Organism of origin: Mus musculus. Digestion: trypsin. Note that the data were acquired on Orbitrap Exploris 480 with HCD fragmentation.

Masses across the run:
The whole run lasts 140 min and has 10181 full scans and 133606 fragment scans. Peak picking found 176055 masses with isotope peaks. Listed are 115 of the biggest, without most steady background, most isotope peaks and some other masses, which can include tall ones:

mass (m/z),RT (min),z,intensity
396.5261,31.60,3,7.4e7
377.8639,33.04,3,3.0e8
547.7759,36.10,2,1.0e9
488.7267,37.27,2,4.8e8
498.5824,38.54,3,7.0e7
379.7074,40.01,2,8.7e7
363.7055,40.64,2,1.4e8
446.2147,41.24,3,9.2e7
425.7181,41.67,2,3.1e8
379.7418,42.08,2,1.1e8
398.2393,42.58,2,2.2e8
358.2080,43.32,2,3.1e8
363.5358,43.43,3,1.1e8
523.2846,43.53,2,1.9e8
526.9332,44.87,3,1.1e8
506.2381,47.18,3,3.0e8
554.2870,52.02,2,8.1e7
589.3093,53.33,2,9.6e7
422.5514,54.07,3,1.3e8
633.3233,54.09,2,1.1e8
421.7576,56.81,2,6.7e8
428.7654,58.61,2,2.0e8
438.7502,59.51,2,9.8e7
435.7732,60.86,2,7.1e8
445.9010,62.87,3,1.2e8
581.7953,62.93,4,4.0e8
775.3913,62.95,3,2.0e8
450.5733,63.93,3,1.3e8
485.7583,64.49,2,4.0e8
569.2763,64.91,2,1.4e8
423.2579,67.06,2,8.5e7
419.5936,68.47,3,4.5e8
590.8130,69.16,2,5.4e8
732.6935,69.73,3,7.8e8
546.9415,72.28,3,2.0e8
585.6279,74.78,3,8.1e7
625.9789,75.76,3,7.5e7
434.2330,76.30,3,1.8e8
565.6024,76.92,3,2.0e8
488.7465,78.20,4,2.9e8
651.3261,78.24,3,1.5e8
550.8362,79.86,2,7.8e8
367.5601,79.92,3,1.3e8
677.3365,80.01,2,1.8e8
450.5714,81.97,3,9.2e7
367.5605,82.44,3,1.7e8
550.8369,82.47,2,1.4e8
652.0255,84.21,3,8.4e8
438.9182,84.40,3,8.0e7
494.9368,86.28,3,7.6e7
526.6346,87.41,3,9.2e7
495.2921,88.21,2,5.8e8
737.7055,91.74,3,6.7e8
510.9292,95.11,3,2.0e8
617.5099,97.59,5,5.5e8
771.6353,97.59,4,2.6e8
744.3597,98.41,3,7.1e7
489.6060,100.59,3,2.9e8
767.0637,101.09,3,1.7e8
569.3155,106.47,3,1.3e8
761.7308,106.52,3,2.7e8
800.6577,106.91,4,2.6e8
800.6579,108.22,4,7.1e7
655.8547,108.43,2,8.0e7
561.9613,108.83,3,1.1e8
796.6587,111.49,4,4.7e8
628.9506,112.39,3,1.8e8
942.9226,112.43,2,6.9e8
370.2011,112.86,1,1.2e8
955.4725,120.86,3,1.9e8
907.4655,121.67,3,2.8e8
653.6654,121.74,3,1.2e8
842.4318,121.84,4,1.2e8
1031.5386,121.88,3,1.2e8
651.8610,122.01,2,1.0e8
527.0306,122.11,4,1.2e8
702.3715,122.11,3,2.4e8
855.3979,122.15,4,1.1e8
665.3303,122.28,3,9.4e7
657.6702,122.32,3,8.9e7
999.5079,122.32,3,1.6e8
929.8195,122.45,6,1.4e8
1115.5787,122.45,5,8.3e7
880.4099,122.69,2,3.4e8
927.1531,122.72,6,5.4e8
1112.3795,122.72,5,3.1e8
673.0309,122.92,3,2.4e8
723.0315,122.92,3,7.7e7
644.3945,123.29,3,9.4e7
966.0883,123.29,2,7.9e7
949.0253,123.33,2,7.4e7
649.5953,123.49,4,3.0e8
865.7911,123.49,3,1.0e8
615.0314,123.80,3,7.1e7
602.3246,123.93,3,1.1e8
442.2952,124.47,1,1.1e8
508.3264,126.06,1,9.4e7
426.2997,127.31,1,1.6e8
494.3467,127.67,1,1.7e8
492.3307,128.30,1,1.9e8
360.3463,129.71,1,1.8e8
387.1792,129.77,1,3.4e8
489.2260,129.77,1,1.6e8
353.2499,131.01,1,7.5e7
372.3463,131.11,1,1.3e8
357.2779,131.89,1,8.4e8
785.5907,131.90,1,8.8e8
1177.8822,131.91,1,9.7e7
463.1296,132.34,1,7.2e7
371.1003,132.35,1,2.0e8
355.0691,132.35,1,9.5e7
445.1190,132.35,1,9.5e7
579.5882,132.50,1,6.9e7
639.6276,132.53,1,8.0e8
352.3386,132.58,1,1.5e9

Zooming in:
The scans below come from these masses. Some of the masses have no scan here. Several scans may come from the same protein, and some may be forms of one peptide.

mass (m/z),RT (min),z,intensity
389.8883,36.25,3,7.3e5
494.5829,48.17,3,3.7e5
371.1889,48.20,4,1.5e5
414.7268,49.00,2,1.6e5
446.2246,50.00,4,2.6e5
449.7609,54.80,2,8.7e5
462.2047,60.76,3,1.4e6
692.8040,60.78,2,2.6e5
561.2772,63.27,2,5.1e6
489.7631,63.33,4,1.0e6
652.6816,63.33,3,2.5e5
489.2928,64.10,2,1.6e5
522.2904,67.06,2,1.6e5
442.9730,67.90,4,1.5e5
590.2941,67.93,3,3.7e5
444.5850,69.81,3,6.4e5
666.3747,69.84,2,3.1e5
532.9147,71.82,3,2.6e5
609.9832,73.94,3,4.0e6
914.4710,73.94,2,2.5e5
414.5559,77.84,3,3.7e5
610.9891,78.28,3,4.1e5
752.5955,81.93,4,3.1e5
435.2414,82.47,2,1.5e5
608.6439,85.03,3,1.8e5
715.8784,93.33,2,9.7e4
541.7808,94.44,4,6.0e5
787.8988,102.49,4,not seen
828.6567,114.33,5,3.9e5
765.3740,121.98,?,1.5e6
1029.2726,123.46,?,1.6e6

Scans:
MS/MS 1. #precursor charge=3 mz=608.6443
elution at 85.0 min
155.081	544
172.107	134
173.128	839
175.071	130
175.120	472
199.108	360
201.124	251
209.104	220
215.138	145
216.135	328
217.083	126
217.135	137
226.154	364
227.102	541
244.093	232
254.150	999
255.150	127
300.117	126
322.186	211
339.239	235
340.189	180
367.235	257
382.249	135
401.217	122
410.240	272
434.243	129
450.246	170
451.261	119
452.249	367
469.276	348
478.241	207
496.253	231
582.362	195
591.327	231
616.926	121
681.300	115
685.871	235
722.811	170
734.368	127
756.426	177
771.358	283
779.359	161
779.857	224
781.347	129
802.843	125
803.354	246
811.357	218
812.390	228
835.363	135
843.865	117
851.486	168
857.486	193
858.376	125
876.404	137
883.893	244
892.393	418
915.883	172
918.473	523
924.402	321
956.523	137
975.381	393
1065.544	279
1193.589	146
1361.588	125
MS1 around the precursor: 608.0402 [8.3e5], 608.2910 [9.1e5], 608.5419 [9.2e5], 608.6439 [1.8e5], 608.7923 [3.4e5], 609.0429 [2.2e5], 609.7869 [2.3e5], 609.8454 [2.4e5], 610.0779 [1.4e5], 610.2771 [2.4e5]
ID: SLDTTLQFPYKEPER [0.90]
From: Proto-oncogene vav (Vav1, P27870)
Assignments: y1 175.12; y3 401.22; y7 918.47; y8 1065.54; y9 1193.59; b2 201.12; a2 173.13

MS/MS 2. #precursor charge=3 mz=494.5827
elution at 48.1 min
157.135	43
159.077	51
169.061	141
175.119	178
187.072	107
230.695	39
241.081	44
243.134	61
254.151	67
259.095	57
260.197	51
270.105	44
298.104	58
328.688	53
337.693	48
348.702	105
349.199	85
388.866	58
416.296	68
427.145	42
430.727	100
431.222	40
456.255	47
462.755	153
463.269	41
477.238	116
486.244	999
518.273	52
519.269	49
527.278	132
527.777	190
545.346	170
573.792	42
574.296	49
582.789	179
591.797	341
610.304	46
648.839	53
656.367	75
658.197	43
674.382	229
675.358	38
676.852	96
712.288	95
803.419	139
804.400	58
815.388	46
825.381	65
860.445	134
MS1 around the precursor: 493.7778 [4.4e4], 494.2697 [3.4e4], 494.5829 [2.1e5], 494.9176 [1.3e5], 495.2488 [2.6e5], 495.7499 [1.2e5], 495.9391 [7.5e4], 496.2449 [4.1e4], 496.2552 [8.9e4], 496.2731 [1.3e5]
ID: EGIEEIDRHVER [0.99]
From: Pre-mRNA-splicing factor 38B (Prpf38b, Q80SY5)
Assignments: y1 175.12; y5²⁺ 348.70; y7²⁺ 462.76; y8²⁺ 527.28; y9²⁺ 591.80; y11²⁺ 676.85; b2 187.07; y8-H2O²⁺ 518.27; y9-H2O²⁺ 582.79; b2-H2O 169.06; a2 159.08

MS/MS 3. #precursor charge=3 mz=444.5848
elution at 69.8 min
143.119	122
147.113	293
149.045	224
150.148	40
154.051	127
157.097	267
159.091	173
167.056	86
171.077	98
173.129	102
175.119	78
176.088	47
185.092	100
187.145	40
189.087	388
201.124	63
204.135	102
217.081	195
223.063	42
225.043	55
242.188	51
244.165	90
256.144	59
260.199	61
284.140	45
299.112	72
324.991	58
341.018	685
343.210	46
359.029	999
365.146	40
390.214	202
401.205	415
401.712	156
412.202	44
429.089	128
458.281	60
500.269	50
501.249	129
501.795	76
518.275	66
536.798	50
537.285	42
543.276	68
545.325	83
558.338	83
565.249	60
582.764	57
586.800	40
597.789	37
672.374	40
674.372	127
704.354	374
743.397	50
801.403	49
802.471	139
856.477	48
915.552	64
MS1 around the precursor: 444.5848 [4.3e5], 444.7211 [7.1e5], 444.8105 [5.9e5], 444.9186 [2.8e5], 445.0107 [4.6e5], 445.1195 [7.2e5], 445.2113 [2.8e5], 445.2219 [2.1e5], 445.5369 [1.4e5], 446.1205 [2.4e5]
ID: SELSLKEGDIIK [0.99]
From: Proto-oncogene vav (Vav1, P27870)
Assignments: y1 147.11; y2 260.20; y3²⁺ 187.15; y5 545.33; y6 674.37; y7 802.47; y8 915.55; y8²⁺ 458.28; y9²⁺ 501.80; y10²⁺ 558.34; b2 217.08; y2-H2O 242.19; a2 189.09

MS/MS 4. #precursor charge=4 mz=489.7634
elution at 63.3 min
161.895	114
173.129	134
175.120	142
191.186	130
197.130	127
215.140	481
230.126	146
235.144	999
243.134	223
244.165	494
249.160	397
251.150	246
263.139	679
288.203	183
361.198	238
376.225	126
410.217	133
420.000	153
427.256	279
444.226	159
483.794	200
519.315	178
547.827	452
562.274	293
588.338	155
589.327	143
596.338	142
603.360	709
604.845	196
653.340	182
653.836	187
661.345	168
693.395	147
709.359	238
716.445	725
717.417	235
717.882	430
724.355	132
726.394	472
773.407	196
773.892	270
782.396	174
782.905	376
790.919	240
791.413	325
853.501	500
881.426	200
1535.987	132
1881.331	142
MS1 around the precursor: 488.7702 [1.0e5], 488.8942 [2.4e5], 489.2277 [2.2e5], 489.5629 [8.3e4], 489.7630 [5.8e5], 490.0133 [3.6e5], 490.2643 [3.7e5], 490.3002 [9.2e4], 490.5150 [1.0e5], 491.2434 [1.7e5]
ID: VYLEENNGALHISNVRK [0.99]
From: CD48 antigen (Cd48, P18181)
Assignments: y5 603.36; y6 716.45; y7 853.50; y7²⁺ 427.26; y8²⁺ 483.79; y9²⁺ 519.32; y10²⁺ 547.83; y11²⁺ 604.85; y13²⁺ 726.39; y14²⁺ 790.92; b2 263.14; b3 376.23; y11-NH3²⁺ 596.34; y13-NH3²⁺ 717.88; y14-NH3²⁺ 782.40; a2 235.14; internal LE-CO 215.14; internal LE 243.13; internal LH 251.15

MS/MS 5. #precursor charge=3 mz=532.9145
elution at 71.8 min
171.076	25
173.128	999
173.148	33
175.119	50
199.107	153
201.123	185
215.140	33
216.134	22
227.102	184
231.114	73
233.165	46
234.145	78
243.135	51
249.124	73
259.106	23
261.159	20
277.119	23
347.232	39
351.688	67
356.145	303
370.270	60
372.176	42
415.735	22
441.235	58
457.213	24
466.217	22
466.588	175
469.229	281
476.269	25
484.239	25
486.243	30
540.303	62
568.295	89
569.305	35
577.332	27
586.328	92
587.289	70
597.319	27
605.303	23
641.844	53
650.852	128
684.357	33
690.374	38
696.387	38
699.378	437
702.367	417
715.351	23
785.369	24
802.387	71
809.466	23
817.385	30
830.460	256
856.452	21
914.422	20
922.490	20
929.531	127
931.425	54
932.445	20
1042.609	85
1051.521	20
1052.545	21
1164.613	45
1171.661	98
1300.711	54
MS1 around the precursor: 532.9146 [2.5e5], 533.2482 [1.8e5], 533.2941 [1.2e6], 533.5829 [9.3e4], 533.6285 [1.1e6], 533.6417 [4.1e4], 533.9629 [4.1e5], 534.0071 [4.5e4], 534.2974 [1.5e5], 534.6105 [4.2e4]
ID: EFEFIESQTSSHR [0.90]
From: C-type lectin domain family 7 member A (Clec7a, Q6QLQ4)
Assignments: y1 175.12; y4 486.24; y5 587.29; y6 715.35; y7 802.39; y8 931.43; y8²⁺ 466.22; b2 277.12; y8-H2O²⁺ 457.21; b2-H2O 259.11; a2 249.12
Probably mixed in: TVPEELVKPEELSK, charge 3, m/z 533.29; its peaks: b2 201.12; y2 234.15; y3 347.23; y4 476.27; y6 702.37; y7 830.46; y8 929.53; y10 1171.66; y11 1300.71

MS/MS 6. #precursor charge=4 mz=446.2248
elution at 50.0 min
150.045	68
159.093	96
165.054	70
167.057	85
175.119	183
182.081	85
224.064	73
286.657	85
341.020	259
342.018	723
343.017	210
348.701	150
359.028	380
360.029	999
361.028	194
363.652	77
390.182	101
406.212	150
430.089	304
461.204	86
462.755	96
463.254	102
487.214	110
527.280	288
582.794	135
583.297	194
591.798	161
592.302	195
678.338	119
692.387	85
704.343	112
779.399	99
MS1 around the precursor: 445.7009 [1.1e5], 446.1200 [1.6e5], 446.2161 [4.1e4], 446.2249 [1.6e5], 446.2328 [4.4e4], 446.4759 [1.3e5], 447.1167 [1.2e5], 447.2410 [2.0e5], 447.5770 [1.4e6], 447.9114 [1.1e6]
Against scan 2, this peptide measures about 300.14 Da heavier. Recurring here: scan 2's y1, y5²⁺, y7²⁺, y8²⁺ and y9²⁺. Shifted by that mass: scan 2's b2 to 487.21 (b5 here).
ID: DGKEGIEEIDRHVER [0.99]
From: Pre-mRNA-splicing factor 38B (Prpf38b, Q80SY5)
Assignments: y1 175.12; y5²⁺ 348.70; y6²⁺ 406.21; y7²⁺ 462.76; y8²⁺ 527.28; y9²⁺ 591.80; b5 487.21; y9-H2O²⁺ 582.79; y7²⁺+i 463.25; y9-H2O²⁺+i 583.30; y9²⁺+i 592.30

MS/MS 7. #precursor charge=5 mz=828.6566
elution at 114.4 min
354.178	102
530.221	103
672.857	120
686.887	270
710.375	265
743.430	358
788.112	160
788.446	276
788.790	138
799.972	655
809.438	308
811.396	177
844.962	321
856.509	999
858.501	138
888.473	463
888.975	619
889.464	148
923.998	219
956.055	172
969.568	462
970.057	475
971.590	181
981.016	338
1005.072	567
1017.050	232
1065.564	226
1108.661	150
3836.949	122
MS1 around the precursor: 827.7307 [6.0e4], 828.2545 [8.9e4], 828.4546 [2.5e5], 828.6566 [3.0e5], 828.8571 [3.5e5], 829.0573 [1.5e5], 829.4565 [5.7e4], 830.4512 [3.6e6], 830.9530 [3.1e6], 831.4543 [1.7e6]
ID: LAELLLEREPAHLLLPEAPANASAEGVSHHLALQLTNAK at M+2 [0.85]
From: Coiled-coil domain-containing protein 88B (Ccdc88b, Q4QRL3)
Assignments: y8 858.50; y9 971.59; y10 1108.66; y15²⁺ 809.44; y16²⁺ 844.96; y17²⁺ 888.47; y18²⁺ 924.00; y19²⁺ 981.02; y21³⁺ 710.38; b12²⁺ 686.89; b13²⁺ 743.43; b14²⁺ 799.97; b15²⁺ 856.51; b17²⁺ 969.57; b18²⁺ 1005.07; b22³⁺ 788.11; internal APAN 354.18; b22³⁺+i 788.45; y17²⁺+i 888.98

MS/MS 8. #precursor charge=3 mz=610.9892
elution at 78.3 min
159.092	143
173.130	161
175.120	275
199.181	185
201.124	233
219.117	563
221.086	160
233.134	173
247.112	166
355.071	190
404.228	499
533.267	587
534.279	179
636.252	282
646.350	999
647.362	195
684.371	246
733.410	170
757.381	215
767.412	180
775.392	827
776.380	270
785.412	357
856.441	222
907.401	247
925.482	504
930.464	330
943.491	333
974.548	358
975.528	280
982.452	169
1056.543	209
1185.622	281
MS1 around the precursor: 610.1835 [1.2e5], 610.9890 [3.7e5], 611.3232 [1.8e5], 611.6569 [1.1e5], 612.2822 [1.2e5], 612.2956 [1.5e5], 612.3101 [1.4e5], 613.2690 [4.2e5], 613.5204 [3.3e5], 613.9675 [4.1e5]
ID: LREAVDTASLELEAASR [0.99]
From: Coiled-coil domain-containing protein 88B (Ccdc88b, Q4QRL3)
Assignments: y1 175.12; y4 404.23; y5 533.27; y6 646.35; y7 775.39; y9 975.53; b6 684.37; b7 785.41; b8 856.44; b9 943.49; b11 1185.62; y7-H2O 757.38; b7-H2O 767.41; b9-H2O 925.48; internal SL-CO 173.13; internal SL 201.12

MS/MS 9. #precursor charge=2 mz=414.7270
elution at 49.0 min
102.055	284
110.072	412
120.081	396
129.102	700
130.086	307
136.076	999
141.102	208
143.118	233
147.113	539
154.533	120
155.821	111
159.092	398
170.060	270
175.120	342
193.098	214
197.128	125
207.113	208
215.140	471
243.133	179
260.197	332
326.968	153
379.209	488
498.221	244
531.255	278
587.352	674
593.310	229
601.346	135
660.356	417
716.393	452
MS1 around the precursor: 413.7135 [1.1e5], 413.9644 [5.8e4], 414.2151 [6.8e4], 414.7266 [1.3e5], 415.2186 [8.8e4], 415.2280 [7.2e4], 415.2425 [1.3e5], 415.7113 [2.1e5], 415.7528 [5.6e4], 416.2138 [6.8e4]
ID: none found

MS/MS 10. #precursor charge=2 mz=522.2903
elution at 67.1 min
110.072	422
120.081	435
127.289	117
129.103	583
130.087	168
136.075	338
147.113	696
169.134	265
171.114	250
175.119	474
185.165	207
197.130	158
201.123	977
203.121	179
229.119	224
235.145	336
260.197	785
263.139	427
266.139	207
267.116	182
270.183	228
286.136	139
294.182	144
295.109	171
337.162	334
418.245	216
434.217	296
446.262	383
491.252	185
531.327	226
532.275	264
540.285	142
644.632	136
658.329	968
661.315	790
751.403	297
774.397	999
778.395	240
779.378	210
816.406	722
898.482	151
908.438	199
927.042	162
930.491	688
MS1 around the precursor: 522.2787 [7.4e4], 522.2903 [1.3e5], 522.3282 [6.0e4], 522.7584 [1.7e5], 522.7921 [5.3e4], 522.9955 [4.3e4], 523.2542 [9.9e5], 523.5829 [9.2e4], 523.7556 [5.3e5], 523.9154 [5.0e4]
ID: LGVLEEEVR [0.99]
From: Coiled-coil domain-containing protein 88B (Ccdc88b, Q4QRL3)
Assignments: y1 175.12; y4 532.28; y5 661.32; y6 774.40; y8 930.49; b2 171.11; b3 270.18

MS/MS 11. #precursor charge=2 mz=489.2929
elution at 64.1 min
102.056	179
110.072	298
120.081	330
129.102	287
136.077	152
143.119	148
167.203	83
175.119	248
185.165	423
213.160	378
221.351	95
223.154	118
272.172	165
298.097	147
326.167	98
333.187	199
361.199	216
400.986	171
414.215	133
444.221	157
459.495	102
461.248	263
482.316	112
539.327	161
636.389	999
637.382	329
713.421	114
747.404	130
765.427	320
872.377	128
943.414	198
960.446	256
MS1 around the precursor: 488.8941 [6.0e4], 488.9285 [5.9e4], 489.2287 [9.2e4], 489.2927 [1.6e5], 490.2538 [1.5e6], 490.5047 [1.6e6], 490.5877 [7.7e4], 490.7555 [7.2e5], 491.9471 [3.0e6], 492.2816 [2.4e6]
ID: VLEPGPLPR [0.99]
From: Coiled-coil domain-containing protein 88B (Ccdc88b, Q4QRL3)
Assignments: y1 175.12; y2 272.17; y5 539.33; y6 636.39; y7 765.43; b2 213.16; a2 185.17; imm. E 102.06
Probably mixed in: ERQEAEEAKEALLQASR, charge 4, m/z 490.25; its peaks: y3 333.19; y4 461.25; b7 872.38; b8 943.41

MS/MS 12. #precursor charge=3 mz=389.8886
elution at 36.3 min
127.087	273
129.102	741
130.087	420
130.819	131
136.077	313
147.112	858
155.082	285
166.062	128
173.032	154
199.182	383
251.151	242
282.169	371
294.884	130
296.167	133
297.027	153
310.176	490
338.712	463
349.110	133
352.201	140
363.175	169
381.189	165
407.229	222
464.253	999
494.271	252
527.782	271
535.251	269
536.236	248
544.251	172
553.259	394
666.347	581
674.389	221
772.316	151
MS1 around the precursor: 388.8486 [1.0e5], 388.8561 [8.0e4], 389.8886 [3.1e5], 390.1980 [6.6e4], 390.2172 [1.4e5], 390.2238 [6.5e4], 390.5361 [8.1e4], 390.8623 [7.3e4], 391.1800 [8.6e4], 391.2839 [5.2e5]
ID: IHKDPLGPYK [0.99]
From: CD48 antigen (Cd48, P18181)
Assignments: y1 147.11; y2 310.18; y3 407.23; y4 464.25; y6 674.39; y9²⁺ 527.78; b2 251.15; b4 494.27; b5²⁺ 296.17; y1-H2O 129.10; y1-NH3 130.09; internal GP-CO 127.09; internal GP 155.08; internal HKD 381.19; imm. Y 136.08

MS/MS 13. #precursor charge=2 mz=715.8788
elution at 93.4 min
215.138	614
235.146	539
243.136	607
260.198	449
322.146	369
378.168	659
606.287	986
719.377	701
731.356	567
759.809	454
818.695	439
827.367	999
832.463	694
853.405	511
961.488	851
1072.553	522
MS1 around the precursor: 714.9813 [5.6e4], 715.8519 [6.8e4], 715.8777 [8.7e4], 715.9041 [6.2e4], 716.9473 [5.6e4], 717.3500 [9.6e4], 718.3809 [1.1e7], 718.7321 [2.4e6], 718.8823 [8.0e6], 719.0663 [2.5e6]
ID: IEVQELLGETGSR [0.90]
From: Coiled-coil domain-containing protein 88B (Ccdc88b, Q4QRL3)
Assignments: y6 606.29; y7 719.38; y8 832.46; y9 961.49; b2 243.14; y10-NH3 1072.55; a2 215.14

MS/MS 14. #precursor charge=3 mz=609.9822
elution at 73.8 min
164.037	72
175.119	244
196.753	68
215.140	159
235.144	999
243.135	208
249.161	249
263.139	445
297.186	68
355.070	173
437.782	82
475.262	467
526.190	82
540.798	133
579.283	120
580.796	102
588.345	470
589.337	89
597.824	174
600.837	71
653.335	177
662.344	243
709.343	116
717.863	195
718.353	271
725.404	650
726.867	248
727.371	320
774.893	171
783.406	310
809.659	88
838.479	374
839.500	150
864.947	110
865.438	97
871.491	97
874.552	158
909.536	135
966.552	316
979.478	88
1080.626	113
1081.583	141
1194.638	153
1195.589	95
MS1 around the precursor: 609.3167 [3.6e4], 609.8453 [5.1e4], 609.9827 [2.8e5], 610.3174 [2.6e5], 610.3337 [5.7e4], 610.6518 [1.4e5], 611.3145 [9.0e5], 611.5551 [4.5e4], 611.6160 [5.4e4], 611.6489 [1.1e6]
Relative to scan 4, the neutral mass is about 128.10 Da lighter. The peaks in common include that scan's b2. Shifted by that mass, divided by the ion's charge: scan 4's y5 to 475.26 (y4 here), y6 to 588.35 (y5 here), y7 to 725.40 (y6 here), y11²⁺ to 540.80 (y10²⁺ here), y13²⁺ to 662.34 (y12²⁺ here).
ID: VYLEENNGALHISNVR [0.99]
From: CD48 antigen (Cd48, P18181)
Assignments: y1 175.12; y4 475.26; y5 588.35; y6 725.40; y7 838.48; y8 909.54; y9 966.55; y10²⁺ 540.80; y11 1194.64; y11²⁺ 597.82; y12²⁺ 662.34; y13²⁺ 726.87; y14²⁺ 783.41; y15²⁺ 864.95; b2 263.14; y12-H2O²⁺ 653.34; y13-H2O²⁺ 717.86; y13-NH3²⁺ 718.35; y14-NH3²⁺ 774.89; a2 235.14; internal LE-CO 215.14; internal LE 243.14; y13²⁺+i 727.37

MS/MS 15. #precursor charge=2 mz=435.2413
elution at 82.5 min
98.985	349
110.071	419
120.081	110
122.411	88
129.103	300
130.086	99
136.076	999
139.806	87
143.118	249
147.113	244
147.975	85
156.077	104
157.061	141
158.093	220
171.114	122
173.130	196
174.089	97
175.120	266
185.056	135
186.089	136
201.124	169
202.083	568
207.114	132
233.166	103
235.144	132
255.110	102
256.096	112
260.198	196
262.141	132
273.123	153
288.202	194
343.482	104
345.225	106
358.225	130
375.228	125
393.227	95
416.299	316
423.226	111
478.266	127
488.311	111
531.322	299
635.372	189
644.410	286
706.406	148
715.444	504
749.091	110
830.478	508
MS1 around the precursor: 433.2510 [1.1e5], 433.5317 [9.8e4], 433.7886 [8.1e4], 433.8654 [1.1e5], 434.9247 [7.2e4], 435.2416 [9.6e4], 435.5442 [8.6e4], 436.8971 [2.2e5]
ID: YAFLLDK [0.99]
From: Proto-oncogene vav (Vav1, P27870)
Assignments: y1 147.11; y2 262.14; y3 375.23; y4 488.31; y5 635.37; y6 706.41; y1-H2O 129.10; y1-NH3 130.09; a2 207.11; imm. F 120.08; imm. Y 136.08

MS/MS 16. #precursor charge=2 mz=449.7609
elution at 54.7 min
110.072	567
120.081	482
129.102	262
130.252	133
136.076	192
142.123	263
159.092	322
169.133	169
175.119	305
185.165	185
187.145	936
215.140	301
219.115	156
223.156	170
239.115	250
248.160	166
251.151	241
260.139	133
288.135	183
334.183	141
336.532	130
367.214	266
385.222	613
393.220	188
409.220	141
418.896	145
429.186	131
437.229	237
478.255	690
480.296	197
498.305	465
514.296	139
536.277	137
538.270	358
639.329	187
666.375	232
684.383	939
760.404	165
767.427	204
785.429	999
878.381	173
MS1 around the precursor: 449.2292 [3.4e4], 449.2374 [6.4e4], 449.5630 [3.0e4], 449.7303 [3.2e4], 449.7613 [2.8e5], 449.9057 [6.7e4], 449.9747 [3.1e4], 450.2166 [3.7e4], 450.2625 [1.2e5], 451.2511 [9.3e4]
ID: ITWLHTK [0.98]
From: CD48 antigen (Cd48, P18181)
Assignments: y2 248.16; y3 385.22; y4 498.31; y5 684.38; y6 785.43; y6²⁺ 393.22; b2 215.14; b4 514.30; y1-H2O 129.10; y3-H2O 367.21; y4-H2O 480.30; y5-H2O 666.38; y5-NH3²⁺ 334.18; y6-H2O 767.43; a2 187.15; internal LH-CO 223.16; internal HT 239.12; internal LH 251.15; internal TW-CO 260.14; internal TW 288.14; internal WLH 437.23; imm. H 110.07; imm. W 159.09

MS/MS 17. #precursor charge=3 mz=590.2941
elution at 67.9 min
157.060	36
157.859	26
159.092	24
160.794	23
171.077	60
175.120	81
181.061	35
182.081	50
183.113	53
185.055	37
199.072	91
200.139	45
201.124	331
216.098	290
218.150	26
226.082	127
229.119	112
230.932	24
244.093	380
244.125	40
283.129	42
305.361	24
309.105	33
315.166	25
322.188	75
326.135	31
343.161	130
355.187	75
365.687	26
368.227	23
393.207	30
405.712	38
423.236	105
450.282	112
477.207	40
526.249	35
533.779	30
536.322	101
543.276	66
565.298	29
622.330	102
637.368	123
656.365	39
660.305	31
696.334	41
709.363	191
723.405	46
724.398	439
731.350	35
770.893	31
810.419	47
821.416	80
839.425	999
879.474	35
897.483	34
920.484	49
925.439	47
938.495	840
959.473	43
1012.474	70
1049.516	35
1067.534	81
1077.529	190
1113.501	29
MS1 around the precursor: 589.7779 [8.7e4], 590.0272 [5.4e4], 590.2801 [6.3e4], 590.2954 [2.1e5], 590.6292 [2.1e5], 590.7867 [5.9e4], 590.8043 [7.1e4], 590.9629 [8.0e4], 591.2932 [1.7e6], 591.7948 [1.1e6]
ID: DLAKDITSDTSGDFRK [0.99]
From: Annexin A1 (Anxa1, P10107)
Assignments: y3 450.28; y5 622.33; y6 709.36; y6²⁺ 355.19; y7 810.42; y7²⁺ 405.71; y8 925.44; y9 1012.47; y10 1113.50; y14²⁺ 770.89; b2 229.12; b5 543.28; b6 656.37; b9 959.47; b13²⁺ 660.31; b5-NH3 526.25; a2 201.12; internal AKD 315.17

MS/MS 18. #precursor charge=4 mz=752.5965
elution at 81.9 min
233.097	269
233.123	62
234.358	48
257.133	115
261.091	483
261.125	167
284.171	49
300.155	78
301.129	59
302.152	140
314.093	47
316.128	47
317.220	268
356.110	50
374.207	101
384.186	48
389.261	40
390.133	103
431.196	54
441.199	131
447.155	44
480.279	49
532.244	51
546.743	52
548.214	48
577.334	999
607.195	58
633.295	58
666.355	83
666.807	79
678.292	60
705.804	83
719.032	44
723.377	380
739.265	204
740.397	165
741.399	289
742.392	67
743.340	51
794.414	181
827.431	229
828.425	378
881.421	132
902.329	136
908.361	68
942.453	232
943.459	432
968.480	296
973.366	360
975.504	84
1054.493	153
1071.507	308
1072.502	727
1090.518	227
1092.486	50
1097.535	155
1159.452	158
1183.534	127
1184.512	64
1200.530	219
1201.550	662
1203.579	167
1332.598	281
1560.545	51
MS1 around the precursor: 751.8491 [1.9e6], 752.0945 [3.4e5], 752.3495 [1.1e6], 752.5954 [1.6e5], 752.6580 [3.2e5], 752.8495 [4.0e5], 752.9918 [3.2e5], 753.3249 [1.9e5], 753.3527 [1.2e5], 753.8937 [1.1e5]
ID: YHSHIENLDEDGYTQLDFSTQDIHK at M+2 [0.90]
From: C-type lectin domain family 7 member A (Clec7a, Q6QLQ4)
Assignments: y2 284.17; y6 741.40; y7 828.43; y8 975.50; y9 1090.52; y10 1203.58; y20²⁺ 1184.51; b2 301.13; b7²⁺ 441.20; b12²⁺ 705.80; b20²⁺ 1183.53; y6-H2O 723.38; y9-H2O 1072.50; y18-NH3²⁺ 1054.49; b9-NH3 1092.49; b9-NH3²⁺ 546.74

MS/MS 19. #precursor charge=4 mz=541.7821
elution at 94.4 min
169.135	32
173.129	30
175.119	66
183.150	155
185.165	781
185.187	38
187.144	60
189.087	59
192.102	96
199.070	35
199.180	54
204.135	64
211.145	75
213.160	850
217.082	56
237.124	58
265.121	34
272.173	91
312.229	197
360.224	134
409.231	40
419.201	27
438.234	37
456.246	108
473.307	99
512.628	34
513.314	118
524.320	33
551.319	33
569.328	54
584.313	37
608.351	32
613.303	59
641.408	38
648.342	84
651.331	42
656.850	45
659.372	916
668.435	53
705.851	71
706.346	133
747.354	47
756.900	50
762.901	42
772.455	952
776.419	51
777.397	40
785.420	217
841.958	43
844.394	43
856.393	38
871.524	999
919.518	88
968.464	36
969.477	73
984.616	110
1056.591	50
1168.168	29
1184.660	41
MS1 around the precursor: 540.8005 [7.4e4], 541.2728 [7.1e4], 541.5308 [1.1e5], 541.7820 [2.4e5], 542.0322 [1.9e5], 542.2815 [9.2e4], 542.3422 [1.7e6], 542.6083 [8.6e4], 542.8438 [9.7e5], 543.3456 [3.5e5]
ID: YTDTLGSIQQHFMKPLQR at M+1 [0.99]
From: Proto-oncogene vav (Vav1, P27870)
Assignments: y1 175.12; y4 513.31; y5 641.41; y6 772.46; y7 919.52; y8 1056.59; y10²⁺ 656.85; y10³⁺ 438.23; y12²⁺ 756.90; y13²⁺ 785.42; y14²⁺ 841.96; b2 265.12; y9-NH3²⁺ 584.31; y10-NH3²⁺ 648.34; y13-H2O²⁺ 776.42; a2 237.12

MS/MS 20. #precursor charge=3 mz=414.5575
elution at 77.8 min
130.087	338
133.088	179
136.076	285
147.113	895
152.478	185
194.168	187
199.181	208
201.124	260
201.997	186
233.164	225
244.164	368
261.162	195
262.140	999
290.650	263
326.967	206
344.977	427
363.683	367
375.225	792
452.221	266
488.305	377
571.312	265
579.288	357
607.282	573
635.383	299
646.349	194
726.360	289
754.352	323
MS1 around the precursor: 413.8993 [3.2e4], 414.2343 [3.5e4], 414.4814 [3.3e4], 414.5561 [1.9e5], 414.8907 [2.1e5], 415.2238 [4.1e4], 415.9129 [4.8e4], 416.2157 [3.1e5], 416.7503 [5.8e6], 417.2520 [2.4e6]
Compared with scan 15, this peptide measures about 372.18 Da heavier. Recurring here: that scan's y1, y2, y3, y4 and y5.
ID: TDRYAFLLDK [0.98]
From: Proto-oncogene vav (Vav1, P27870)
Assignments: y1 147.11; y2 262.14; y3 375.23; y4 488.31; y5 635.38; b5 607.28; b6 754.35; y1-NH3 130.09; a5 579.29; a6 726.36; internal FL-CO 233.16; internal FL 261.16; imm. Y 136.08

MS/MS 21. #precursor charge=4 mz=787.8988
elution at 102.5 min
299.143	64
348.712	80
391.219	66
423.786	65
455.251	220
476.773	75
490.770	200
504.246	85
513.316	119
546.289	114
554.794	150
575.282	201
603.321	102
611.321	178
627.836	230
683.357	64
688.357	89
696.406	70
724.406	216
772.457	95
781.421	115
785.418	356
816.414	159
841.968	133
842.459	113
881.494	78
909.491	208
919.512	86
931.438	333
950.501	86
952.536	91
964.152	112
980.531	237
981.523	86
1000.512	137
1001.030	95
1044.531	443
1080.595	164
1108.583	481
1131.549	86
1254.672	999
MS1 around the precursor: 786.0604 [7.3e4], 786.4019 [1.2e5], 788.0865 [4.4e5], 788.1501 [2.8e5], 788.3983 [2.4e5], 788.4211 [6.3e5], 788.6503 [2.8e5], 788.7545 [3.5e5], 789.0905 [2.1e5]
ID: EIQQTEEKYTDTLGSIQQHFMKPLQR [0.60]
From: Proto-oncogene vav (Vav1, P27870), if the peptide is right
Assignments: y4 513.32; y6 772.46; y7 919.51; y13²⁺ 785.42; y14²⁺ 841.97; y17²⁺ 1000.51; b9²⁺ 575.28; b9-H2O 1131.55
Probably mixed in: VGRPSNIGQAQPIIDQLAEEAR, charge 3, m/z 788.09; its peaks: y4 504.25; b9 909.49; b10 980.53; y9 1044.53; b11 1108.58; y11 1254.67

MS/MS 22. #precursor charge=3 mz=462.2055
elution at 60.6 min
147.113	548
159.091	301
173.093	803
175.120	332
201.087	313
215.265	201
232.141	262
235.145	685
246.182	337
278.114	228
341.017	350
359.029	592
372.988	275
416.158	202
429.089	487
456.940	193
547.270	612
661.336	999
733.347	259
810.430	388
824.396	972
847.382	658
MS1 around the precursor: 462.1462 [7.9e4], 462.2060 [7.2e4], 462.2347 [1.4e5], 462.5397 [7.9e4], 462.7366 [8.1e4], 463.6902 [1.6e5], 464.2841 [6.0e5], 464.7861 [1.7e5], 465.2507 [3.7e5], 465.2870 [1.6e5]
ID: AEAEHNWWEGR [0.99]
From: Proto-oncogene vav (Vav1, P27870)
Assignments: y1 175.12; y2 232.14; y4 547.27; y5 733.35; y6 847.38; b2 201.09; a2 173.09; imm. W 159.09

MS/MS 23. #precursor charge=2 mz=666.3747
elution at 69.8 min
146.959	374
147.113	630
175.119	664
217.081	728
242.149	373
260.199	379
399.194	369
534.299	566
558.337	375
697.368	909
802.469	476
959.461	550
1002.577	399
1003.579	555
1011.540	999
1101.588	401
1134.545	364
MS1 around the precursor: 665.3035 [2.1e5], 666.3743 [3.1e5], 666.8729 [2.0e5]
The same neutral mass as scan 3, at another charge and at about the same time. Shared peaks include that scan's b2, y1, y2, y7 and y10²⁺.
ID: SELSLKEGDIIK [0.99]
From: Proto-oncogene vav (Vav1, P27870)
Assignments: y1 147.11; y2 260.20; y7 802.47; y9 1002.58; y10²⁺ 558.34; b2 217.08; b9 959.46; b4-H2O 399.19

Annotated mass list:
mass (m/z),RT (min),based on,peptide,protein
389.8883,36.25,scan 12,IHKDPLGPYK,Cd48
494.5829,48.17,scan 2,EGIEEIDRHVER,Prpf38b
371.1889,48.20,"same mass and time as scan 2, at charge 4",EGIEEIDRHVER,Prpf38b
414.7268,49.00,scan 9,unassigned,-
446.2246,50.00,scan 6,DGKEGIEEIDRHVER,Prpf38b
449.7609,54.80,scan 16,ITWLHTK,Cd48
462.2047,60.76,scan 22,AEAEHNWWEGR,Vav1
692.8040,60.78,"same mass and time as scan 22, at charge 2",AEAEHNWWEGR,Vav1
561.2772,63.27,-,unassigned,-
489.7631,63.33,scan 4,VYLEENNGALHISNVRK,Cd48
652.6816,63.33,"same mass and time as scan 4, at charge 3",VYLEENNGALHISNVRK,Cd48
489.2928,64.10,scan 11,VLEPGPLPR,Ccdc88b
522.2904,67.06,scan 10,LGVLEEEVR,Ccdc88b
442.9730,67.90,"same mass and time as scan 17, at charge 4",DLAKDITSDTSGDFRK,Anxa1
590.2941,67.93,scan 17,DLAKDITSDTSGDFRK,Anxa1
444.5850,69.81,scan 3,SELSLKEGDIIK,Vav1
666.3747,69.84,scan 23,SELSLKEGDIIK,Vav1
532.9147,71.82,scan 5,EFEFIESQTSSHR,Clec7a
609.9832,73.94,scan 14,VYLEENNGALHISNVR,Cd48
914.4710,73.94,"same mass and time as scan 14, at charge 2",VYLEENNGALHISNVR,Cd48
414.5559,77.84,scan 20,TDRYAFLLDK,Vav1
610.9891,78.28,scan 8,LREAVDTASLELEAASR,Ccdc88b
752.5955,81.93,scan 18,YHSHIENLDEDGYTQLDFSTQDIHK at M+2,Clec7a
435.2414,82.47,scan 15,YAFLLDK,Vav1
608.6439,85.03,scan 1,SLDTTLQFPYKEPER,Vav1
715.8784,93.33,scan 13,IEVQELLGETGSR,Ccdc88b
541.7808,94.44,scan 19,YTDTLGSIQQHFMKPLQR at M+1,Vav1
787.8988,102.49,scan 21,EIQQTEEKYTDTLGSIQQHFMKPLQR (uncertain),"Vav1, if the peptide is right"
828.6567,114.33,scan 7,LAELLLEREPAHLLLPEAPANASAEGVSHHLALQLTNAK at M+2,Ccdc88b
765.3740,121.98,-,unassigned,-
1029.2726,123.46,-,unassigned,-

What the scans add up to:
- Scans 1, 3, 15, 19, 20, 22 and 23: 6 peptides of Proto-oncogene vav (Vav1, P27870). These scans cover residues 209-226, 420-429, 630-640, 756-770 and 799-810 of its 845 residues. Scan 21 may belong here too.
- Scans 2 and 6: 2 peptides of Pre-mRNA-splicing factor 38B (Prpf38b, Q80SY5). These scans cover residues 244-258 of its 542 residues.
- Scans 4, 12, 14 and 16: 4 peptides of CD48 antigen (Cd48, P18181). These scans cover residues 43-52, 54-60 and 84-100 of its 240 residues.
- Scans 5 and 18: 2 peptides of C-type lectin domain family 7 member A (Clec7a, Q6QLQ4). These scans cover residues 3-27 and 162-174 of its 244 residues.
- Scans 7, 8, 10, 11 and 13: 5 peptides of Coiled-coil domain-containing protein 88B (Ccdc88b, Q4QRL3). These scans cover residues 231-269, 619-631, 798-814, 1055-1063 and 1306-1314 of its 1481 residues.